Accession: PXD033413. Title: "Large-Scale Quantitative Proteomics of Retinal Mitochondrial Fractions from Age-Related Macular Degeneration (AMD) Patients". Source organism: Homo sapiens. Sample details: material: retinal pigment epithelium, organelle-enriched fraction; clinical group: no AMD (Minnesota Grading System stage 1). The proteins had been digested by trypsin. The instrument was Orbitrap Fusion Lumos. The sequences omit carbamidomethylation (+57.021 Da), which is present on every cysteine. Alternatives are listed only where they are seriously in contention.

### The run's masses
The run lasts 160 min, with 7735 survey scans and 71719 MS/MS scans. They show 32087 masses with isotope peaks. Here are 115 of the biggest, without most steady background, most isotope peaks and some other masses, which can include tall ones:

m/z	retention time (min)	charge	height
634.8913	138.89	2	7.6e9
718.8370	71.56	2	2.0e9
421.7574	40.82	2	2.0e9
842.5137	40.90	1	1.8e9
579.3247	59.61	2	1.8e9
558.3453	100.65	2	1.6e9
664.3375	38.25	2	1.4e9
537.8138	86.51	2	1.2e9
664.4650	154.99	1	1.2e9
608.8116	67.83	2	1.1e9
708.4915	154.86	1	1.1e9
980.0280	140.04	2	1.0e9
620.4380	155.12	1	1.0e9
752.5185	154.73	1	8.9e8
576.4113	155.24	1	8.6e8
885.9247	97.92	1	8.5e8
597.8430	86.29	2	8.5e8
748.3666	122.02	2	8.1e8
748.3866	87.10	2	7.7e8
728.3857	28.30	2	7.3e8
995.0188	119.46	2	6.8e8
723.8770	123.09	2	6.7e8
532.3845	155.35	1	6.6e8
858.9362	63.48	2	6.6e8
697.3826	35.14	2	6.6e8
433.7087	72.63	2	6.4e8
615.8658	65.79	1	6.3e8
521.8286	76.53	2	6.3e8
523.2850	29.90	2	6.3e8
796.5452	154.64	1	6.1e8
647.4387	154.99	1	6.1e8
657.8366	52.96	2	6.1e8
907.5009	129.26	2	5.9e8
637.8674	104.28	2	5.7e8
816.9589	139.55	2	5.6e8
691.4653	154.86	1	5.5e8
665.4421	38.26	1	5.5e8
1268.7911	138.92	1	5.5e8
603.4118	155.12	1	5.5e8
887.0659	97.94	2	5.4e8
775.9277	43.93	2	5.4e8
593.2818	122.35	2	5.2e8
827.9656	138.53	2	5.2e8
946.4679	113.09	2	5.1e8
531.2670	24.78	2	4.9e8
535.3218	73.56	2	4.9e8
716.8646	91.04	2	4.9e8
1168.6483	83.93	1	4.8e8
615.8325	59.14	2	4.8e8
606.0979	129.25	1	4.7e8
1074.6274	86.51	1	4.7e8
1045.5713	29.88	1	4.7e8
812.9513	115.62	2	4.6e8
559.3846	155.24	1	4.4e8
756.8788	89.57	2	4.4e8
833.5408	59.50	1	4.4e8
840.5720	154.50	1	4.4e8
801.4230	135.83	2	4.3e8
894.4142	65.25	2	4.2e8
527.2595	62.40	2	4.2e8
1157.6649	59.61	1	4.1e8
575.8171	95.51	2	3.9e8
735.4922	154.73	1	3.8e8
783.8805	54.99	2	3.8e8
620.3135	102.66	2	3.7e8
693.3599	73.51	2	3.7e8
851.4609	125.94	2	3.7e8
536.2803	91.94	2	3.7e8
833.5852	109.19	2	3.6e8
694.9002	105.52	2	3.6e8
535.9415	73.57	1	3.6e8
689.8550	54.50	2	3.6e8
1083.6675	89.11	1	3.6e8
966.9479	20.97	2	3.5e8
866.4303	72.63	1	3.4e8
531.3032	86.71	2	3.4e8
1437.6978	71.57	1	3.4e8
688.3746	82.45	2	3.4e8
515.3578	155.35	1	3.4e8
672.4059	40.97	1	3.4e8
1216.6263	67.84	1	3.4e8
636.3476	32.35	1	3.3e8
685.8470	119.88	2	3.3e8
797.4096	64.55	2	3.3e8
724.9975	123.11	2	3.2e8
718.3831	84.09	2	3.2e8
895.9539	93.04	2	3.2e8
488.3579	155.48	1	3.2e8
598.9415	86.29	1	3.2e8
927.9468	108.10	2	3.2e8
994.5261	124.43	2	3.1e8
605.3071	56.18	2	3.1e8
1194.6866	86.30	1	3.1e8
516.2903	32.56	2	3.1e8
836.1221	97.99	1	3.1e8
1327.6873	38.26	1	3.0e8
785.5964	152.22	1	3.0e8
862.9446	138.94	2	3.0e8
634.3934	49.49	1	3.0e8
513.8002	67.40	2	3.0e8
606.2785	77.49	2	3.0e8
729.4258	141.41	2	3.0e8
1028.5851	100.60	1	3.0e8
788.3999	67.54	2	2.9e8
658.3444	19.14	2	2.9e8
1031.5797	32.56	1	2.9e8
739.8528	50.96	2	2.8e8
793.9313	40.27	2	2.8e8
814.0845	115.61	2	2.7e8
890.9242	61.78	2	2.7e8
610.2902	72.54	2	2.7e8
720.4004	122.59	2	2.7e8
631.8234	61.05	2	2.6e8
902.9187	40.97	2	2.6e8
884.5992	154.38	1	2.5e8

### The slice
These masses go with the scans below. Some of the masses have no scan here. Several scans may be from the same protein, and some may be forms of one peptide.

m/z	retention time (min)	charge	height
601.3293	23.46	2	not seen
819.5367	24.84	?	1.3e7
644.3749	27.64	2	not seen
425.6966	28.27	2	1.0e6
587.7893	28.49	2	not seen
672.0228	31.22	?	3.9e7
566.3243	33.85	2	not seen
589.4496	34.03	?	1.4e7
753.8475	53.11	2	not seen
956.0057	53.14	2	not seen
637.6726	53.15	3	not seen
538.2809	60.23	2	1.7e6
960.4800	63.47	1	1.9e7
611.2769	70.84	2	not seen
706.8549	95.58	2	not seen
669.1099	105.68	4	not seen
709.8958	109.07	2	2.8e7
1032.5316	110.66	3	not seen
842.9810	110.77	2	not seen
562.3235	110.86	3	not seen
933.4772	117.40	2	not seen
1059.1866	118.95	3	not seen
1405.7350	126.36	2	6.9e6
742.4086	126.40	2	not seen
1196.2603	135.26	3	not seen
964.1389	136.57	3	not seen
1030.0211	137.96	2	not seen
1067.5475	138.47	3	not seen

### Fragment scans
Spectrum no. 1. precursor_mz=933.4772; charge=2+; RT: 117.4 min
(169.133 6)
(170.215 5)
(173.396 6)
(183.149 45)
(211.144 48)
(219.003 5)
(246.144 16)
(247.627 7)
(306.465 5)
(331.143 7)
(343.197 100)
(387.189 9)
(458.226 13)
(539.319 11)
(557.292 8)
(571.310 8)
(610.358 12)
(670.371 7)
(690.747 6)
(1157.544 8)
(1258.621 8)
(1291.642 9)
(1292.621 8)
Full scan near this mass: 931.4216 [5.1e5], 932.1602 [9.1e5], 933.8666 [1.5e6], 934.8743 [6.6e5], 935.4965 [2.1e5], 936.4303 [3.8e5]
Fragment matches: 183.149 (internal-PL-28) | 211.144 (internal-PL) | 246.144 (y2) | 343.197 (y3) | 387.189 (b4) | 539.319 (y5) | 571.310 (b6) | 610.358 (y6) | 670.371 (b7) | 1157.544 (b11)
Matches:
1) LSDALAVEDDQVAPVPLN, probability 90%

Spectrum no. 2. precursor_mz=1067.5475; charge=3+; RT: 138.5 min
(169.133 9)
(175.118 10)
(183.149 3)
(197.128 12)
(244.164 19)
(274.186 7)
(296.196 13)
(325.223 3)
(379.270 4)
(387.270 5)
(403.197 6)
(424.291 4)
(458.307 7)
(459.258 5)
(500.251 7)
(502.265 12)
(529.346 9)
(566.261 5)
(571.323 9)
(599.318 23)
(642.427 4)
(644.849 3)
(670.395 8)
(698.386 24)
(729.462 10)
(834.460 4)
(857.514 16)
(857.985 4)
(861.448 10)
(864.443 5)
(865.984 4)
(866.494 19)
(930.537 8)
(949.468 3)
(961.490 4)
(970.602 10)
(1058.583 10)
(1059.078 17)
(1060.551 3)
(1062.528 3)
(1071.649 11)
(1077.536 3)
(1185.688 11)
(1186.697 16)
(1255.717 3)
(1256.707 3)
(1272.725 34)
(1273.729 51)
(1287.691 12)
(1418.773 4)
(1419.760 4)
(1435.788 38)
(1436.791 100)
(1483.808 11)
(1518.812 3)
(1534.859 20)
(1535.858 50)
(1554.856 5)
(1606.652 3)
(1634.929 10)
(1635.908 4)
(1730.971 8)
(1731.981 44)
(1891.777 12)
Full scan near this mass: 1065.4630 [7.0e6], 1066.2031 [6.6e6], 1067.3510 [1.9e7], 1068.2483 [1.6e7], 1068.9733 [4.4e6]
Fragment matches: 175.118 (y1) | 274.186 (y2) | 864.443 (y8) | 961.490 (b9) | 1060.551 (b10) | 1062.528 (b20^2+) | 1077.536 (y10) | 1287.691 (y12) | 1483.808 (y14) | 1554.856 (y15) | 1635.908 (y16-18)
Matches:
1) DFKLSDALAVEDDQVAPVPLNVVETSSSVR, probability 90%

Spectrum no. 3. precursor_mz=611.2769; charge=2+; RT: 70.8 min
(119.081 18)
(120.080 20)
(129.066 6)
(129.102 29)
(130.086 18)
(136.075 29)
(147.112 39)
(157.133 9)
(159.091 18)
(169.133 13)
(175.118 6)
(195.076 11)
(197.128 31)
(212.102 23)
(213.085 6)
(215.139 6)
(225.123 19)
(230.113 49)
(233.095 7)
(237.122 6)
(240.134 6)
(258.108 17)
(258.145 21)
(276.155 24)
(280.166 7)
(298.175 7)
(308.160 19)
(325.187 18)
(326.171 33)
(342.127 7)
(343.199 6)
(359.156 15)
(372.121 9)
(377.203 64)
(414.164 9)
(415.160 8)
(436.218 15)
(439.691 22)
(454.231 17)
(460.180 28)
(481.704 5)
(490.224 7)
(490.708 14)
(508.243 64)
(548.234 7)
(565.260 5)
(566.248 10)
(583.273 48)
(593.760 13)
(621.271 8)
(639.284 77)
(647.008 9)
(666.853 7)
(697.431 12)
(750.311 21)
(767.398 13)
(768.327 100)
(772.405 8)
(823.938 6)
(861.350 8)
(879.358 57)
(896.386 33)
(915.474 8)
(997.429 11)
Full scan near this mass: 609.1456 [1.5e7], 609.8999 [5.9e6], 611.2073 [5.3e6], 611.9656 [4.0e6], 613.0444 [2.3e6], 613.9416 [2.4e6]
Fragment matches: 129.102 (y1-18) | 130.086 (y1-17) | 147.112 (y1) | 197.128 (a2) | 212.102 (internal-TQ-18) | 215.139 (internal-LT) | 225.123 (b2) | 230.113 (internal-TQ) | 233.095 (internal-MT) | 258.108 (internal-QE) | 258.145 (y2-18) | 276.155 (y2) | 298.175 (a3) | 308.160 (b3-18) | 325.187 (internal-LTQ-18) | 326.171 (b3) | 343.199 (internal-LTQ) | 359.156 (internal-TQE) | 377.203 (y3) | 436.218 (b4-18) | 439.691 (y7-18^2+) | 454.231 (b4) | 490.708 (y8-17^2+) | 508.243 (y4) | 565.260 (b5-18) | 566.248 (b5-17) | 583.273 (b5) | 621.271 (y5-18) | 639.284 (y5) | 750.311 (y6-18) | 768.327 (y6) | 879.358 (y7-17) | 896.386 (y7) | 997.429 (y8)
Matches:
1) [Gln->pyro-Glu]-QLTQEMMTEK, probability 99%

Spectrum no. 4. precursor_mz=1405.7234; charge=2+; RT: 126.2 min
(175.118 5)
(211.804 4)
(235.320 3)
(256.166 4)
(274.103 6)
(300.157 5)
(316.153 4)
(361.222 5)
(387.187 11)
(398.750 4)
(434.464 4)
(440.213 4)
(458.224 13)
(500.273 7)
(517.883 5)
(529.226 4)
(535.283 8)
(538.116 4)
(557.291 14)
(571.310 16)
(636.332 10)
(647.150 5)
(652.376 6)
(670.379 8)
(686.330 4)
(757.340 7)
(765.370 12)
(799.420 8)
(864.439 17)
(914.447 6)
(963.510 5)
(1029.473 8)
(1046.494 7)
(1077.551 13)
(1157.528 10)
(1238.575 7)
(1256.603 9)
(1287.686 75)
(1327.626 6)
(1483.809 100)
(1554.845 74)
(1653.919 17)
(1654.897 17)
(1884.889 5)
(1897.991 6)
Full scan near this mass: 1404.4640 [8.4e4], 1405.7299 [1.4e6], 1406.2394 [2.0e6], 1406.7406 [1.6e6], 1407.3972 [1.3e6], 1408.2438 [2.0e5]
Compared with scan 2, the neutral mass is about 390.19 Da lighter. Shared peaks include that scan's y1, y8, y10, y12, y14 and y15. Moved by the same mass: that scan's b9 to 571.310 (b6 here).
Fragment matches: 175.118 (y1) | 256.166 (internal-ALA) | 274.103 (internal-SDA) | 300.157 (internal-DAL) | 316.153 (b3) | 361.222 (y3) | 387.187 (b4) | 500.273 (b5) | 535.283 (y5) | 571.310 (b6) | 636.332 (y6) | 652.376 (b7-18) | 670.379 (b7) | 765.370 (y7) | 799.420 (b8) | 864.439 (y8) | 914.447 (b9) | 963.510 (y9) | 1029.473 (b10) | 1077.551 (y10) | 1157.528 (b11) | 1238.575 (b12-18) | 1256.603 (b12) | 1287.686 (y12) | 1327.626 (b13) | 1483.809 (y14) | 1554.845 (y15) | 1653.919 (y16)
Matches:
1) LSDALAVEDDQVAPVPLNVVETSSSVR, probability 99%

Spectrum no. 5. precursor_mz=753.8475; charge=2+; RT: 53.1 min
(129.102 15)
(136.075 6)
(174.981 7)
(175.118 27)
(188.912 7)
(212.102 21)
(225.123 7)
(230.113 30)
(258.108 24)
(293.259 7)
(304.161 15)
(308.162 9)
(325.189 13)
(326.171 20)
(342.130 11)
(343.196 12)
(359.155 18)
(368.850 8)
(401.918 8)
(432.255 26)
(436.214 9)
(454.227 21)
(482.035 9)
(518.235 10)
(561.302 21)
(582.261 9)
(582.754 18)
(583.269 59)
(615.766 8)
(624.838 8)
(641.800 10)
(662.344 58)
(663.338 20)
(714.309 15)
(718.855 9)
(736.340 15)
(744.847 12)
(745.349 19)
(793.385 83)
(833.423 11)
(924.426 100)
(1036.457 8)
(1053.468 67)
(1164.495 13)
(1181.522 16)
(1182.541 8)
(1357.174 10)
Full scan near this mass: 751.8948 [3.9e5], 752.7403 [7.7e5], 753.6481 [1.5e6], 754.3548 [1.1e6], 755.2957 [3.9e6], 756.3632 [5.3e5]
Relative to scan 3, the neutral mass is about 285.14 Da heavier. Recurring here: that scan's b2, b3, b4 and b5. Moved by the same mass: scan 3's y1 to 432.255 (y3 here), y2 to 561.302 (y4 here), y3 to 662.344 (y5 here), y4 to 793.385 (y6 here), y5 to 924.426 (y7 here).
Fragment matches: 175.118 (y1) | 212.102 (internal-TQ-18) | 225.123 (b2) | 230.113 (internal-TQ) | 258.108 (internal-QE) | 304.161 (y2) | 308.162 (b3-18) | 325.189 (internal-LTQ-18) | 326.171 (b3) | 343.196 (internal-LTQ) | 359.155 (internal-TQE) | 432.255 (y3) | 436.214 (b4-18) | 454.227 (b4) | 518.235 (y8-18^2+) | 561.302 (y4) | 582.261 (y9-18^2+) | 582.754 (y9-17^2+) | 583.269 (b5) | 662.344 (y5) | 714.309 (b6) | 744.847 (parent-18^2+) | 745.349 (parent-18^2+ M+1) | 793.385 (y6) | 924.426 (y7) | 1053.468 (y8) | 1164.495 (y9-17) | 1181.522 (y9)
Matches:
1) [Gln->pyro-Glu]-QLTQEMMTEKER, probability 99%

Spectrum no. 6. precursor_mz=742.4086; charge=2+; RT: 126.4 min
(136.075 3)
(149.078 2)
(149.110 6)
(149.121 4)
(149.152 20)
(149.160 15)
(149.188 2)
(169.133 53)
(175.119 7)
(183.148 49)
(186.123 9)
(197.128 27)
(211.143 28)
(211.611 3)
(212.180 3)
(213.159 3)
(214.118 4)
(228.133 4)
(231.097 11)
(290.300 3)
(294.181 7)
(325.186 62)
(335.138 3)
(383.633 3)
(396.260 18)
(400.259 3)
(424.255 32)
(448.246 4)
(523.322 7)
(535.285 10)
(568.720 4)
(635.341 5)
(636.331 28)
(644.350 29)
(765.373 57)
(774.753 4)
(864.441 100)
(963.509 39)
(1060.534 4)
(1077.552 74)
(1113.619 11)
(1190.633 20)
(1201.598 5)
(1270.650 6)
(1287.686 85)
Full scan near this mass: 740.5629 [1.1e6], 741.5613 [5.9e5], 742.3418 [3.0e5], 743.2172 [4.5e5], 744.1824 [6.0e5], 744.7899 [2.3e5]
Compared with scan 4, this peptide measures about 1326.63 Da lighter. Recurring here: scan 4's y1, y5, y6, y7, y8, y9, y10 and y12.
Fragment matches: 169.133 (a2) | 175.119 (y1) | 183.148 (internal-PL-28) | 186.123 (internal-NV-28) | 197.128 (b2) | 211.143 (internal-PL) | 214.118 (internal-NV) | 228.133 (internal-LN) | 231.097 (internal-ET) | 294.181 (b3) | 325.186 (internal-PLN) | 424.255 (internal-VPLN) | 448.246 (y4) | 523.322 (internal-PLNVV) | 535.285 (y5) | 635.341 (y12-18^2+) | 636.331 (y6) | 644.350 (y12^2+) | 765.373 (y7) | 864.441 (y8) | 963.509 (y9) | 1060.534 (y10-17) | 1077.552 (y10) | 1190.633 (y11) | 1270.650 (y12-17) | 1287.686 (y12)
Matches:
1) PVPLNVVETSSSVR, probability 99%

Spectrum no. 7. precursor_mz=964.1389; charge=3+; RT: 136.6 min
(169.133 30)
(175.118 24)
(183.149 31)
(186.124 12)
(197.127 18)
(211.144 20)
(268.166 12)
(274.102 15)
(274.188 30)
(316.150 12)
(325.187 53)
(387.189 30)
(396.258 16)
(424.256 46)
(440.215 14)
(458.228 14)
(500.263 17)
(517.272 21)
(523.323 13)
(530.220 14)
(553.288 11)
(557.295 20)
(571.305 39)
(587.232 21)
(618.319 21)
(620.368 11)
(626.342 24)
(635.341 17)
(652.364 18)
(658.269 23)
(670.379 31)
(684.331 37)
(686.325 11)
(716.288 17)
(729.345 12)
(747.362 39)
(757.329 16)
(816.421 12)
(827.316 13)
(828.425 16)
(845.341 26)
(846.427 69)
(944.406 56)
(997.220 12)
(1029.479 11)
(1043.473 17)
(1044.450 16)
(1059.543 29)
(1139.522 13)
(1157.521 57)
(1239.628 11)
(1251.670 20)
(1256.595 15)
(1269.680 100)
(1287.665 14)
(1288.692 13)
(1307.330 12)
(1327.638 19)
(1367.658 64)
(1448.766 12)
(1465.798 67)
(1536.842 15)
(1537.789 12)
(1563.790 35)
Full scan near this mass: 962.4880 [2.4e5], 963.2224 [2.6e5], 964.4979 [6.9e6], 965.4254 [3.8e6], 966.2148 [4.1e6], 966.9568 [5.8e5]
Fragment matches: 169.133 (internal-PV-28) | 175.118 (y1) | 183.149 (internal-PL-28) | 197.127 (internal-PV) | 211.144 (internal-PL) | 268.166 (internal-VAP) | 274.102 (internal-SDA) | 274.188 (y2) | 316.150 (b3) | 325.187 (internal-PLN) | 387.189 (b4) | 424.256 (internal-VPLN) | 500.263 (b5) | 517.272 (y5-98) | 523.323 (internal-PLNVV) | 553.288 (b6-18) | 571.305 (b6) | 618.319 (y6-98) | 635.341 (y12-98^2+) | 652.364 (b7-18) | 670.379 (b7) | 684.331 (y12^2+) | 716.288 (y6) | 747.362 (y7-98) | 827.316 (y7-18) | 845.341 (y7) | 846.427 (y8-98) | 944.406 (y8) | 1029.479 (b10) | 1043.473 (y9) | 1059.543 (y10-98) | 1139.522 (b11-18) | 1157.521 (b11) | 1256.595 (b12) | 1269.680 (y12-98) | 1327.638 (b13) | 1367.658 (y12) | 1465.798 (y14-98) | 1536.842 (y15-98) | 1563.790 (y14)
Matches:
1) LSDALAVEDDQVAPVPLNVVETSSS[Phospho]VR, probability 45%
2) LSDALAVEDDQVAPVPLNVVETS[Phospho]SSVR, probability 25%
3) LSDALAVEDDQVAPVPLNVVETSS[Phospho]SVR, probability 25%

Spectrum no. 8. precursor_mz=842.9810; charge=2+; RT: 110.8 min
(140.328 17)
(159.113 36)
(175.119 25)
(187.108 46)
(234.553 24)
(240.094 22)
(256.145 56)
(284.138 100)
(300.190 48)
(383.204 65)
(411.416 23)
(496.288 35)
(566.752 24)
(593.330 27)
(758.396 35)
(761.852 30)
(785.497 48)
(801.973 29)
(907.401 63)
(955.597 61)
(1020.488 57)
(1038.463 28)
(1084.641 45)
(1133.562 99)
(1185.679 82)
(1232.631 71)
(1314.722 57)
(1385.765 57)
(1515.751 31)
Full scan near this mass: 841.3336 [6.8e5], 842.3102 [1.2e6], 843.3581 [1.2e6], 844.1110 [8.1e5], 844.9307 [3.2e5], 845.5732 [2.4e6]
Fragment matches: 159.113 (a2) | 175.119 (y1) | 187.108 (b2) | 300.190 (b3) | 785.497 (y6) | 955.597 (y8) | 1084.641 (y9) | 1185.679 (y10) | 1314.722 (y11) | 1385.765 (y12)
Matches:
1) SVLAETEGILQKLQR, probability 99%
Likely interfering peptide: AVPWVILSDGDGTVEK (2+), giving 907.401 (y9) | 1133.562 (y11) | 1232.631 (y12) | 1515.751 (y14)

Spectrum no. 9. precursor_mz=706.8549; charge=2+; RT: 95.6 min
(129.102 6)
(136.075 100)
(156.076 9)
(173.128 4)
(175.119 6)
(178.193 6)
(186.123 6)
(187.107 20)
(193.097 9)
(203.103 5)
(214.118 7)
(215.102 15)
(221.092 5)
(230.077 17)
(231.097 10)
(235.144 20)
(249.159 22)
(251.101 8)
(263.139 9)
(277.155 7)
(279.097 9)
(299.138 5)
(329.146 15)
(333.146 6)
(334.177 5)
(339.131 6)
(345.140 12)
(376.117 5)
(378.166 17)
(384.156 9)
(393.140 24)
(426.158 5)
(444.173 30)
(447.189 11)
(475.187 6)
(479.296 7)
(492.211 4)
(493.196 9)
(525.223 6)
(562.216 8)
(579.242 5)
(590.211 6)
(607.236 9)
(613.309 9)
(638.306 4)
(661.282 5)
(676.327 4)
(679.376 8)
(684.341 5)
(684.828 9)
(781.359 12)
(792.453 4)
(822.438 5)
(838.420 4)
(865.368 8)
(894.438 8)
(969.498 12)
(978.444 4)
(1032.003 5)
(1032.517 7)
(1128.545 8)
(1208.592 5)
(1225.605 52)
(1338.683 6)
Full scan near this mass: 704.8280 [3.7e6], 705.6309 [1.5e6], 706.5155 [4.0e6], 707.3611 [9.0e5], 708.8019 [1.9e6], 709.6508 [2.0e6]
Fragment matches: 156.076 (y1) | 203.103 (a2) | 231.097 (b2) | 345.140 (b3) | 479.296 (y4) | 822.438 (y7) | 969.498 (y8)
Matches:
1) TENVFVDEPLIH, probability 80%

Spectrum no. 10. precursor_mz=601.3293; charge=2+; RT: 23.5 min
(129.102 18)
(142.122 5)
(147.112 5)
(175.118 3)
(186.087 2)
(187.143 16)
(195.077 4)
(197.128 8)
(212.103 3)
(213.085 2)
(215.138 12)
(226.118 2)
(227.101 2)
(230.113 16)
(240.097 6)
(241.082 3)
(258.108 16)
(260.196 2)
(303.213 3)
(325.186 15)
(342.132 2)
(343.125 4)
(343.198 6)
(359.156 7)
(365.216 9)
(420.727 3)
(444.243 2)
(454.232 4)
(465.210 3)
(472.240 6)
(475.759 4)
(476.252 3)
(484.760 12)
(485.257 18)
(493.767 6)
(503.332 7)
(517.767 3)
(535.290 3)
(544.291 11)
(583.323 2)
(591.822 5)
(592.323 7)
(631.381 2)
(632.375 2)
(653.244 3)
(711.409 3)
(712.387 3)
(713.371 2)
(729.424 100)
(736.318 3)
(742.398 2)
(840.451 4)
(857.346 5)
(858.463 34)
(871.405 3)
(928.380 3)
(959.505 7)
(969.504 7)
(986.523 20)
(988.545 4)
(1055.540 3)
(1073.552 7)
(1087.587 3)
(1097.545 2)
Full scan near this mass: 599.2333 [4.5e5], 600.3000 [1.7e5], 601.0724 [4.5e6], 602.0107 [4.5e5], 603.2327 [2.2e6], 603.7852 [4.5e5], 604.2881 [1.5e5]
Fragment matches: 129.102 (y1-18) | 147.112 (y1) | 226.118 (b2-17) | 260.196 (y2) | 592.323 (parent-18^2+) | 631.381 (y6) | 713.371 (b7) | 742.398 (y7-17) | 959.505 (y9) | 1055.540 (b10) | 1073.552 (y10)
Matches:
1) KNAEQAATQLK, probability 90%
Likely interfering peptide: LTQEPESIRK (2+), giving 215.138 (b2) | 303.213 (y2) | 343.198 (b3) | 472.240 (b4) | 729.424 (y6) | 858.463 (y7) | 986.523 (y8)

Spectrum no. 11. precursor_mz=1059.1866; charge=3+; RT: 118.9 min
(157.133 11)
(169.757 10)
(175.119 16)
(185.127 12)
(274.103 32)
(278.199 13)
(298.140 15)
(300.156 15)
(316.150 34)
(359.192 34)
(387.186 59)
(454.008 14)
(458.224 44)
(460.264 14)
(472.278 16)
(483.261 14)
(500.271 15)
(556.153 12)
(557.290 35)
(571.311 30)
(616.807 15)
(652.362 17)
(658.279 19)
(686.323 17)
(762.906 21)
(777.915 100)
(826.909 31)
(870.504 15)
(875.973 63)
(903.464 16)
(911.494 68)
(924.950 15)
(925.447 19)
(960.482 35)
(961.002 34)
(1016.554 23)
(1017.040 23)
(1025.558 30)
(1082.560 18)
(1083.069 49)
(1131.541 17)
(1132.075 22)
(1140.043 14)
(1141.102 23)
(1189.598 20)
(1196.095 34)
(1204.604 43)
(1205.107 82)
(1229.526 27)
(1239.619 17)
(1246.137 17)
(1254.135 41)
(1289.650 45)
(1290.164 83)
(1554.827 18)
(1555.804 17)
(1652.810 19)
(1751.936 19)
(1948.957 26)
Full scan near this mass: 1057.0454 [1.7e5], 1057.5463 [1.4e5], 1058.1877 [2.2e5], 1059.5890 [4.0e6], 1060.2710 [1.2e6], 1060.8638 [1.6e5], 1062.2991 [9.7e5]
Fragment matches: 157.133 (internal-AL-28) | 175.119 (y1) | 185.127 (internal-AL) | 274.103 (internal-SDA) | 298.140 (b3-18) | 300.156 (internal-DAL) | 316.150 (b3) | 359.192 (a4) | 387.186 (b4) | 460.264 (y3) | 472.278 (a5) | 500.271 (b5) | 571.311 (b6) | 652.362 (b7-18) | 777.915 (y14-98^2+) | 826.909 (y14^2+) | 875.973 (y16-98^2+) | 903.464 (y8-98) | 911.494 (y17-98^2+) | 924.950 (y16^2+) | 925.447 (y16^2+ M+1) | 960.482 (y17^2+) | 1082.560 (y20-98^2+) | 1131.541 (y20^2+) | 1204.604 (y22-98^2+) | 1205.107 (y22-98^2+ M+1) | 1254.135 (y23-98^2+) | 1289.650 (y24-98^2+) | 1554.827 (y14-98) | 1652.810 (y14)
Matches:
1) LSDALAVEDDQVAPVPLNVVETS[Phospho]SSVRER, probability 30%
2) LSDALAVEDDQVAPVPLNVVETSS[Phospho]SVRER, probability 25%
3) LSDALAVEDDQVAPVPLNVVETSSS[Phospho]VRER, probability 20%
4) LSDALAVEDDQVAPVPLNVVET[Phospho]SSSVRER, probability 10%

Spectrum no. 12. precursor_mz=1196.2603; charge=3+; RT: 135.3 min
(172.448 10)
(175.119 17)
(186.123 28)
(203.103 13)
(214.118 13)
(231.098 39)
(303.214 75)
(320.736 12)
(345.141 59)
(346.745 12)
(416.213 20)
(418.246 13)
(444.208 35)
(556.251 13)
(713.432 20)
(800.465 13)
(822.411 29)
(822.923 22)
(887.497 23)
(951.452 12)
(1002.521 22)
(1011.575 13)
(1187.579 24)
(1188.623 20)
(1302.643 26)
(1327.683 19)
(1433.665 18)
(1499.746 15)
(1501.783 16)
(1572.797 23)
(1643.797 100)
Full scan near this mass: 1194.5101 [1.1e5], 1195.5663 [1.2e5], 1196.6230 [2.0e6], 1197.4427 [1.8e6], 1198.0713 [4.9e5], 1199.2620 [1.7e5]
Fragment matches: 175.119 (y1) | 186.123 (internal-NV-28) | 203.103 (a2) | 214.118 (internal-NV) | 231.098 (b2) | 303.214 (y2) | 345.141 (b3) | 416.213 (a4) | 418.246 (y3) | 444.208 (b4) | 713.432 (y6) | 800.465 (y7) | 822.411 (y15^2+) | 887.497 (y8) | 1002.521 (y9) | 1302.643 (y12) | 1433.665 (y13) | 1643.797 (y15)
Matches:
1) TENVFVDEPLIHATTYIPLMDNADSSPVVDKR, probability 90%

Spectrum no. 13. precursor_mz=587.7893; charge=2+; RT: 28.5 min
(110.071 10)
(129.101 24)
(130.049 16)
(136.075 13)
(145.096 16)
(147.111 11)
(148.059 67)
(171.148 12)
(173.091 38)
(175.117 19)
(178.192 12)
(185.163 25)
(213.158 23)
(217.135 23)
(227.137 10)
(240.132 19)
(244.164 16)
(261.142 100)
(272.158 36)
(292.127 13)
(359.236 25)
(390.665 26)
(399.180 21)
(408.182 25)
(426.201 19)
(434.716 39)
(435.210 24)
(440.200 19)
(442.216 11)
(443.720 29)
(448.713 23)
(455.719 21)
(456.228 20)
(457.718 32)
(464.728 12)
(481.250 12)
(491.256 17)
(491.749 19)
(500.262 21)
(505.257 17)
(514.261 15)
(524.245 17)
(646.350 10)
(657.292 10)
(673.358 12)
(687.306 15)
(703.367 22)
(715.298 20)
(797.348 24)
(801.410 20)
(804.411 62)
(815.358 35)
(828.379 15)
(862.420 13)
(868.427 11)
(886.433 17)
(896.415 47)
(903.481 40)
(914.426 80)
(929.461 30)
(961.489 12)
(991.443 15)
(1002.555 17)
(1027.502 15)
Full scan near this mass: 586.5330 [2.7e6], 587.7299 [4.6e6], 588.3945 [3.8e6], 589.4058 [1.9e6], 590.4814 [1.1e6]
Fragment matches: 110.071 (immonium H) | 130.049 (y1-18) | 136.075 (immonium Y) | 148.059 (y1) | 240.132 (b2-18) | 261.142 (y2) | 399.180 (b6-18^2+) | 408.182 (b6^2+) | 448.713 (b7-18^2+) | 457.718 (b7^2+) | 505.257 (b8-18^2+) | 514.261 (b8^2+) | 524.245 (b4) | 687.306 (b5) | 797.348 (b6-18) | 815.358 (b6) | 886.433 (a7) | 896.415 (b7-18) | 914.426 (b7) | 1027.502 (b8)
Matches:
1) EKEHYQVLE, probability 99%

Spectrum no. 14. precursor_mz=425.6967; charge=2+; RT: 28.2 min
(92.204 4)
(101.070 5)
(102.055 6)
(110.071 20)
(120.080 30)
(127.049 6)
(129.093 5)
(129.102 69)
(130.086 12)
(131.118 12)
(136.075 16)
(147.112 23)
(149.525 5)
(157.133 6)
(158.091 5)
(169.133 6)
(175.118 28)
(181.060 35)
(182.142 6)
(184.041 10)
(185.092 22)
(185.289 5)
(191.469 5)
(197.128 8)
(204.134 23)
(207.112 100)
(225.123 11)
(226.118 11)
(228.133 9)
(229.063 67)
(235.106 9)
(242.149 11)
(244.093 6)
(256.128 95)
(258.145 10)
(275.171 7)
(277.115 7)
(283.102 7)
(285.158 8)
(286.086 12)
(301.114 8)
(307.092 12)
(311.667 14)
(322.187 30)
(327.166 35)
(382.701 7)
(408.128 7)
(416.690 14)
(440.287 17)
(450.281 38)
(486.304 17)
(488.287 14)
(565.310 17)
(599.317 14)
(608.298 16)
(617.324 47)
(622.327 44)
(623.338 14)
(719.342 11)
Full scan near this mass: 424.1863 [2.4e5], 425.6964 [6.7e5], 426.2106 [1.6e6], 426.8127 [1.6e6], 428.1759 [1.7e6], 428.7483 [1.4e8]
Fragment matches: 120.080 (immonium F) | 158.091 (y1-17) | 175.118 (y1) | 229.063 (b2) | 286.086 (b3) | 311.667 (y5^2+) | 322.187 (y2) | 416.690 (parent-18^2+) | 450.281 (y3) | 565.310 (y4) | 622.327 (y5) | 719.342 (y6)
Matches:
1) MN[Ammonia-loss]GDKFR, probability 70%

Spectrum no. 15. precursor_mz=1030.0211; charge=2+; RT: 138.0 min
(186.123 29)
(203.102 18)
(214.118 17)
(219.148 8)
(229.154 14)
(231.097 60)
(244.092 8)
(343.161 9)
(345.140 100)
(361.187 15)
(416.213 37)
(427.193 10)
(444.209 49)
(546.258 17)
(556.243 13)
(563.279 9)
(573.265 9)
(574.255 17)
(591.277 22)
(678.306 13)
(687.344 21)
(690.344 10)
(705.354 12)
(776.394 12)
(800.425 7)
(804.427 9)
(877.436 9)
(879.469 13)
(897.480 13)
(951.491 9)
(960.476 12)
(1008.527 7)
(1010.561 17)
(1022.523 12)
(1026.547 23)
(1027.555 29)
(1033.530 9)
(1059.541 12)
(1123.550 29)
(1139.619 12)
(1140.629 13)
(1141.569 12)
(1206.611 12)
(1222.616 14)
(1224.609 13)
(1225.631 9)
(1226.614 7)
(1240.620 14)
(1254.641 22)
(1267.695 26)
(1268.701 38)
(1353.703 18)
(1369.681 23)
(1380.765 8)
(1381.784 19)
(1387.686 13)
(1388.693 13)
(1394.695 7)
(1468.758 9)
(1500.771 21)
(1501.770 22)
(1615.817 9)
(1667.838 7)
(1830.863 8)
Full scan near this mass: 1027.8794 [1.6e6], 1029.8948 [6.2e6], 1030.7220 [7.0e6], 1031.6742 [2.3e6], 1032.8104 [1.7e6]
Compared with scan 12, the neutral mass is about 1527.73 Da lighter. Recurring here: scan 12's b2, b3 and b4.
Fragment matches: 203.102 (a2) | 229.154 (y2) | 231.097 (b2) | 343.161 (internal-ENV) | 345.140 (b3) | 361.187 (internal-NVF) | 416.213 (a4) | 444.209 (b4) | 563.279 (a5) | 573.265 (b5-18) | 574.255 (b5-17) | 591.277 (b5) | 690.344 (b6) | 897.480 (y8-18) | 1010.561 (y9-18) | 1240.620 (b11-17) | 1369.681 (y12) | 1394.695 (b12) | 1468.758 (y13) | 1615.817 (y14) | 1667.838 (b15) | 1830.863 (b16)
Matches:
1) TENVFVDEPLIHATTYIP, probability 90%

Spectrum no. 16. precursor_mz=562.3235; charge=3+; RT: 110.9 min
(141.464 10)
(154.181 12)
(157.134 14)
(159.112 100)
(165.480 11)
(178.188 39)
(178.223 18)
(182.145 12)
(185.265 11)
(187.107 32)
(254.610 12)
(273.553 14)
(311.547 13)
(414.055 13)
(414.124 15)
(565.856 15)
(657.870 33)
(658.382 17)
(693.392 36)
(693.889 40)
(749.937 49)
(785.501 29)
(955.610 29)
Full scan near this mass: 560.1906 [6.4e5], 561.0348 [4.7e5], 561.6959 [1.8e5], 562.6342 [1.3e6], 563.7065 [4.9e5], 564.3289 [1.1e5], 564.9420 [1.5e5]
Same neutral mass as scan 8, at another charge and at about the same time. The peaks in common include scan 8's b2, y6 and y8.
Fragment matches: 159.112 (a2) | 187.107 (b2) | 657.870 (y11^2+) | 693.392 (y12^2+) | 693.889 (y12^2+ M+1) | 749.937 (y13^2+) | 785.501 (y6) | 955.610 (y8)
Matches:
1) SVLAETEGILQKLQR, probability 90%

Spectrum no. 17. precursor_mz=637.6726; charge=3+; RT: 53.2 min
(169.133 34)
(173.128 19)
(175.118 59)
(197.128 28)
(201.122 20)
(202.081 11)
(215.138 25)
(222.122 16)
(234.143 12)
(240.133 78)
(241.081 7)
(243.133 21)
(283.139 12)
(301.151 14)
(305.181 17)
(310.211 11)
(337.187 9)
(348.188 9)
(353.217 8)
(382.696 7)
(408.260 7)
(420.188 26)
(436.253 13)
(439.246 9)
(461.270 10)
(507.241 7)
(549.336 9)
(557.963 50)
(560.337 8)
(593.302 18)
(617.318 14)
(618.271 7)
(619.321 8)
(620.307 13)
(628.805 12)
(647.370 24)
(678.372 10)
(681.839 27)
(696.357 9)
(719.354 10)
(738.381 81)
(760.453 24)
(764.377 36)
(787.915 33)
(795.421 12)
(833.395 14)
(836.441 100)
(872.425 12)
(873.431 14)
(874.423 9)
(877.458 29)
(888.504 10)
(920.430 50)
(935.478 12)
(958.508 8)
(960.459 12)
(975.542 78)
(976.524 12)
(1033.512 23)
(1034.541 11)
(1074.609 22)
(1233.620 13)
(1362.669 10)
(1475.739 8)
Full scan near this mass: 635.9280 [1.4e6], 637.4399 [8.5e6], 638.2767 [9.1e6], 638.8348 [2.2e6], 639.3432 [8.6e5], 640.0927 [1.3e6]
Fragment matches: 169.133 (internal-PV-28) | 197.128 (internal-PV) | 215.138 (internal-LE-28) | 222.122 (b2-18) | 234.143 (y2) | 240.133 (b2) | 243.133 (internal-LE) | 305.181 (y3) | 310.211 (internal-PVL) | 337.187 (b3) | 382.696 (y7^2+) | 408.260 (a4) | 436.253 (b4) | 507.241 (y5) | 549.336 (b5) | 557.963 (y15^3+) | 617.318 (y11^2+) | 618.271 (y6-18) | 678.372 (b6) | 681.839 (y12^2+) | 696.357 (internal-PVLEEQ) | 738.381 (y13^2+) | 764.377 (y7) | 787.915 (y14^2+) | 836.441 (y15^2+) | 877.458 (y8) | 935.478 (b8) | 958.508 (y9-18) | 976.524 (y9) | 1034.541 (b9) | 1233.620 (y11) | 1362.669 (y12) | 1475.739 (y13)
Matches:
1) [Gln->pyro-Glu]-QKPVLEEQVIKESDASK, probability 99%

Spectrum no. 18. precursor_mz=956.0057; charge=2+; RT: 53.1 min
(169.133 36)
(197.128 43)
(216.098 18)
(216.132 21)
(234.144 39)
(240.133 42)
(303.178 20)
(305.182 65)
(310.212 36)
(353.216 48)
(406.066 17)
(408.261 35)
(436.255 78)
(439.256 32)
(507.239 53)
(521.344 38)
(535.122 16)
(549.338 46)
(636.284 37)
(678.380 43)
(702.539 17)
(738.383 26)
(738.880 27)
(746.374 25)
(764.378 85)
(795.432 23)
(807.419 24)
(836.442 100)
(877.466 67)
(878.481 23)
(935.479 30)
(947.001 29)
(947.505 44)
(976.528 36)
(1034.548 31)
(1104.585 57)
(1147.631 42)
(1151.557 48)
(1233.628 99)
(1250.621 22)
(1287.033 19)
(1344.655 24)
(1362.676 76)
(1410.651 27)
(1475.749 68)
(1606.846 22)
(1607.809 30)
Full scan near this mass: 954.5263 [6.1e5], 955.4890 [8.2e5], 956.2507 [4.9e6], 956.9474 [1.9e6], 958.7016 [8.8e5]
Same neutral mass as scan 17, at another charge and at about the same time. Recurring here: that scan's y7, y8, y9, y11, y12, y13, y13^2+ and y15^2+.
Fragment matches: 169.133 (internal-PV-28) | 197.128 (internal-PV) | 216.132 (y2-18) | 234.144 (y2) | 240.133 (b2) | 305.182 (y3) | 310.212 (internal-PVL) | 408.261 (a4) | 436.255 (b4) | 439.256 (internal-PVLE) | 507.239 (y5) | 521.344 (a5) | 549.338 (b5) | 636.284 (y6) | 678.380 (b6) | 738.383 (y13^2+) | 738.880 (y13^2+ M+1) | 746.374 (y7-18) | 764.378 (y7) | 807.419 (b7) | 836.442 (y15^2+) | 877.466 (y8) | 935.479 (b8) | 947.001 (parent-18^2+) | 947.505 (parent-18^2+ M+1) | 976.528 (y9) | 1034.548 (b9) | 1104.585 (y10) | 1147.631 (b10) | 1233.628 (y11) | 1344.655 (y12-18) | 1362.676 (y12) | 1475.749 (y13)
Matches:
1) [Gln->pyro-Glu]-QKPVLEEQVIKESDASK, probability 99%

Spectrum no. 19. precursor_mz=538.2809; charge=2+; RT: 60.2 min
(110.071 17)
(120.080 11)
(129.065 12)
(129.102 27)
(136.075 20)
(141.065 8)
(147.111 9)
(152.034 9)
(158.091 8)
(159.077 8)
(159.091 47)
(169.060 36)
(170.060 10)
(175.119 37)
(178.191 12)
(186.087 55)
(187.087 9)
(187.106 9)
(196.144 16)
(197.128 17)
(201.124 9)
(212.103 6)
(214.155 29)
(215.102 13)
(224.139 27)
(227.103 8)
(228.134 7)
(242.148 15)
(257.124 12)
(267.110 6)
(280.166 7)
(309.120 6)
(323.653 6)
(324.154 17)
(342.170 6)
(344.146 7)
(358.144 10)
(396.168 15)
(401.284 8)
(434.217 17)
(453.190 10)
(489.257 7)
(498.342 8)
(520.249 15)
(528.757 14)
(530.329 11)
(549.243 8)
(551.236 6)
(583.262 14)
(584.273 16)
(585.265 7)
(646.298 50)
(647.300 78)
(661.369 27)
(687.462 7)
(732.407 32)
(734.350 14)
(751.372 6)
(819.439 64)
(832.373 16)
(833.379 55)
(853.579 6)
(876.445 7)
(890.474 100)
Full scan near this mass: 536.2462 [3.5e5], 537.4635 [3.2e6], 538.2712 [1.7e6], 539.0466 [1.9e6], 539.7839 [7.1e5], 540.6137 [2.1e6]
Fragment matches: 158.091 (a2) | 169.060 (b2-17) | 175.119 (y1) | 186.087 (b2) | 257.124 (b3) | 401.284 (y3) | 530.329 (y4) | 661.369 (y5) | 732.407 (y6) | 819.439 (y7) | 890.474 (y8)
Matches:
1) GQASAMELLR, probability 99%
Likely interfering peptide: QLWPDCVR (2+), giving 242.148 (b2) | 434.217 (y3) | 549.243 (y4) | 646.298 (y5) | 832.373 (y6)

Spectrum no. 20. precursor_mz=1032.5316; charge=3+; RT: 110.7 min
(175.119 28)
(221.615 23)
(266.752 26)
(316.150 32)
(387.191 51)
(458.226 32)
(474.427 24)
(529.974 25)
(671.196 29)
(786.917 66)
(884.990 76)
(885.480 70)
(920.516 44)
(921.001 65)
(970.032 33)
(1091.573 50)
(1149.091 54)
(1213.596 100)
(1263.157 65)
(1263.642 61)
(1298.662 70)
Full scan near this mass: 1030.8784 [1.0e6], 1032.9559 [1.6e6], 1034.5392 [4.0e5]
Relative to scan 4, the neutral mass is about 285.14 Da heavier. Recurring here: scan 4's b3, b4 and y1.
Fragment matches: 175.119 (y1) | 316.150 (b3) | 387.191 (b4) | 786.917 (y14^2+) | 884.990 (y16^2+) | 920.516 (y17^2+) | 970.032 (y18^2+) | 1091.573 (y20^2+) | 1149.091 (y21^2+) | 1213.596 (y22^2+) | 1263.157 (y23^2+) | 1298.662 (y24^2+)
Matches:
1) LSDALAVEDDQVAPVPLNVVETSSSVRER, probability 90%

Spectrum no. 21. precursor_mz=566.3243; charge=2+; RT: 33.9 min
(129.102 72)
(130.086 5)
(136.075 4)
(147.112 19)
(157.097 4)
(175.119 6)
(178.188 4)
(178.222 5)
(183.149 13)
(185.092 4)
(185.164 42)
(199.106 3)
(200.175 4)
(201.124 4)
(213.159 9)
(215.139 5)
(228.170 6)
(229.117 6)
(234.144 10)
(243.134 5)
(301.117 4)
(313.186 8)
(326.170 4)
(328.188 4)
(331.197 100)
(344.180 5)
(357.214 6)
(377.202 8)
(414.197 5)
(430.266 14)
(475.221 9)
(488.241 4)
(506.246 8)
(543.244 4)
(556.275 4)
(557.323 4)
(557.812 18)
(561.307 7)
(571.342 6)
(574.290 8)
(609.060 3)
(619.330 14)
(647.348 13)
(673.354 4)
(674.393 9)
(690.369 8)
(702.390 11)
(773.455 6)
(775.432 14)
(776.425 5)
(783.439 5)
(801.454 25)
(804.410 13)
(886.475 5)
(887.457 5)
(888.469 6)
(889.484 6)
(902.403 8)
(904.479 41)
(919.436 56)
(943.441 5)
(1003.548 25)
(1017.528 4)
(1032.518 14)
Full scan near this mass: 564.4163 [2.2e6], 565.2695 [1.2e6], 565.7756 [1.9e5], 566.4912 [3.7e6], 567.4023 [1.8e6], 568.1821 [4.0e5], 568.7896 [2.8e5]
Fragment matches: 129.102 (y1-18) | 130.086 (y1-17) | 147.112 (y1) | 157.097 (internal-PS-28) | 185.092 (internal-PS) | 200.175 (a2) | 201.124 (internal-VE-28) | 215.139 (internal-TL) | 228.170 (b2) | 229.117 (internal-VE) | 234.144 (y2) | 313.186 (y3-18) | 326.170 (internal-ETL-18) | 331.197 (y3) | 344.180 (internal-ETL) | 357.214 (b3) | 430.266 (y4) | 475.221 (internal-ETLM) | 557.323 (parent-18^2+) | 557.812 (parent-17^2+) | 561.307 (y5) | 571.342 (b5) | 674.393 (y6) | 702.390 (b6) | 773.455 (a7) | 775.432 (y7) | 783.439 (b7-18) | 801.454 (b7) | 886.475 (y8-18) | 887.457 (y8-17) | 904.479 (y8) | 1003.548 (y9)
Matches:
1) KVETLMVPSK, probability 99%

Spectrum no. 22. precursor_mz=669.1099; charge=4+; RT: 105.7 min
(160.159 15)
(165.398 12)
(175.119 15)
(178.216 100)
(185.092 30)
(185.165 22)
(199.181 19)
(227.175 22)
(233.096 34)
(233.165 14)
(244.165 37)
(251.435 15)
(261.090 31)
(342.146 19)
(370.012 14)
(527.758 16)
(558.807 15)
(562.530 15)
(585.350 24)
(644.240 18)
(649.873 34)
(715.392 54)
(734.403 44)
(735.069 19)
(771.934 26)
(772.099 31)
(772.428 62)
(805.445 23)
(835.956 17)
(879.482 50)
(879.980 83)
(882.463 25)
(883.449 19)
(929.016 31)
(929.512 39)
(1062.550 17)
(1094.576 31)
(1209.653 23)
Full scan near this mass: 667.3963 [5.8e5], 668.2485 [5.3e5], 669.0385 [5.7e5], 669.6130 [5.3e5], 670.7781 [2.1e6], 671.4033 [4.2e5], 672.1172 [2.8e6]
Fragment matches: 175.119 (y1) | 233.096 (a2) | 261.090 (b2) | 342.146 (b3-18) | 585.350 (y9^2+) | 649.873 (y10^2+) | 715.392 (y11^2+) | 734.403 (y18^3+) | 771.934 (y12^2+) | 772.099 (y19^3+) | 772.428 (y19^3+ M+1) | 835.956 (y13^2+) | 879.482 (y14^2+) | 879.980 (y14^2+ M+1) | 929.016 (y15^2+) | 929.512 (y15^2+ M+1)
Matches:
1) EMVLSEKVSQLMEWTNKRPVIR, probability 99%

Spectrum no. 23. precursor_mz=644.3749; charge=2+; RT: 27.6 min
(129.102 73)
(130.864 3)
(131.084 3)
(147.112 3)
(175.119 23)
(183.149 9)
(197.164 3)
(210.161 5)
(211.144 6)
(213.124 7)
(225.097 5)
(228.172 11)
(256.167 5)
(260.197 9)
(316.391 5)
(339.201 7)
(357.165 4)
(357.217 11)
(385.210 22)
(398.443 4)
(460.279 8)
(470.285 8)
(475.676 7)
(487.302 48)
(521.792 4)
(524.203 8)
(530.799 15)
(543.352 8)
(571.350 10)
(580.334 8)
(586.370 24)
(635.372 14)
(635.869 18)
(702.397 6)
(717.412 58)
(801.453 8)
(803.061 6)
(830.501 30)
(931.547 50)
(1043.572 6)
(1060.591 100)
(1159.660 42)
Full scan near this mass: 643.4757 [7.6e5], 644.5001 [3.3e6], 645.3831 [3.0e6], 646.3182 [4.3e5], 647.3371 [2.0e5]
Against scan 21, the neutral mass is about 156.10 Da heavier. Recurring here: that scan's b2, b3, b5, b6 and b7. Moved by the same mass: scan 21's y3 to 487.302 (y4 here), y4 to 586.370 (y5 here), y5 to 717.412 (y6 here), y6 to 830.501 (y7 here), y7 to 931.547 (y8 here).
Fragment matches: 175.119 (y1) | 210.161 (b2-18) | 211.144 (b2-17) | 228.172 (b2) | 339.201 (b3-18) | 357.217 (b3) | 487.302 (y4) | 521.792 (y9-18^2+) | 530.799 (y9^2+) | 543.352 (a5) | 571.350 (b5) | 580.334 (y10^2+) | 586.370 (y5) | 635.372 (parent-18^2+) | 635.869 (parent-17^2+) | 702.397 (b6) | 717.412 (y6) | 801.453 (b7) | 830.501 (y7) | 931.547 (y8) | 1043.572 (y9-17) | 1060.591 (y9) | 1159.660 (y10)
Matches:
1) KVETLMVPSKR, probability 99%

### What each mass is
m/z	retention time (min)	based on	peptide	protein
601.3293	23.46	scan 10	KNAEQAATQLK	KTN1
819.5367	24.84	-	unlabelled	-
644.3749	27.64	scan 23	KVETLMVPSKR	KTN1
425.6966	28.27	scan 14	MN[Ammonia-loss]GDKFR (uncertain)	MAGT1 (or a close relative), if the peptide is right
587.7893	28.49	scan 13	EKEHYQVLE	KTN1
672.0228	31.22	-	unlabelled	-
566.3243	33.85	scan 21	KVETLMVPSK	KTN1
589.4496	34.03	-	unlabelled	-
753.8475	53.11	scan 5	[Gln->pyro-Glu]-QLTQEMMTEKER	KTN1
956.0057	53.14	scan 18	[Gln->pyro-Glu]-QKPVLEEQVIKESDASK	KTN1
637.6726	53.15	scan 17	[Gln->pyro-Glu]-QKPVLEEQVIKESDASK	KTN1
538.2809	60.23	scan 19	GQASAMELLR	SLC22A6
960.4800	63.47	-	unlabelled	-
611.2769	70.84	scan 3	[Gln->pyro-Glu]-QLTQEMMTEK	KTN1
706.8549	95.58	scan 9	TENVFVDEPLIH (uncertain)	KTN1, if the peptide is right
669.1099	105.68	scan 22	EMVLSEKVSQLMEWTNKRPVIR	MAGT1
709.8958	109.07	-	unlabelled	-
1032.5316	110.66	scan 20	LSDALAVEDDQVAPVPLNVVETSSSVRER	KTN1
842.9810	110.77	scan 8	SVLAETEGILQKLQR	KTN1
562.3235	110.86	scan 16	SVLAETEGILQKLQR	KTN1
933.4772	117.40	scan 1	LSDALAVEDDQVAPVPLN	KTN1
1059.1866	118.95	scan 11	LSDALAVEDDQVAPVPLNVVETS[Phospho]SSVRER (site uncertain)	KTN1
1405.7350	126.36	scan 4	LSDALAVEDDQVAPVPLNVVETSSSVR	KTN1
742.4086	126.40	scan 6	PVPLNVVETSSSVR	KTN1
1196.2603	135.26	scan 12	TENVFVDEPLIHATTYIPLMDNADSSPVVDKR	KTN1
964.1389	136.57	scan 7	LSDALAVEDDQVAPVPLNVVETSSS[Phospho]VR (site uncertain)	KTN1
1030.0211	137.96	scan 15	TENVFVDEPLIHATTYIP	KTN1
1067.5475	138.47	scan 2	DFKLSDALAVEDDQVAPVPLNVVETSSSVR	KTN1

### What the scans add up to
- Scans 1, 2, 3, 4, 5, 6, 7, 8, 10, 11, 12, 13, 15, 16, 17, 18, 20, 21 and 23: 15 peptides of Kinectin (KTN1, Q86UP2). These scans cover residues 83-114, 121-137, 180-190, 218-249, 357-368, 477-487, 1141-1155 and 1349-1357 of its 1357 residues. Scan 9 may belong here too.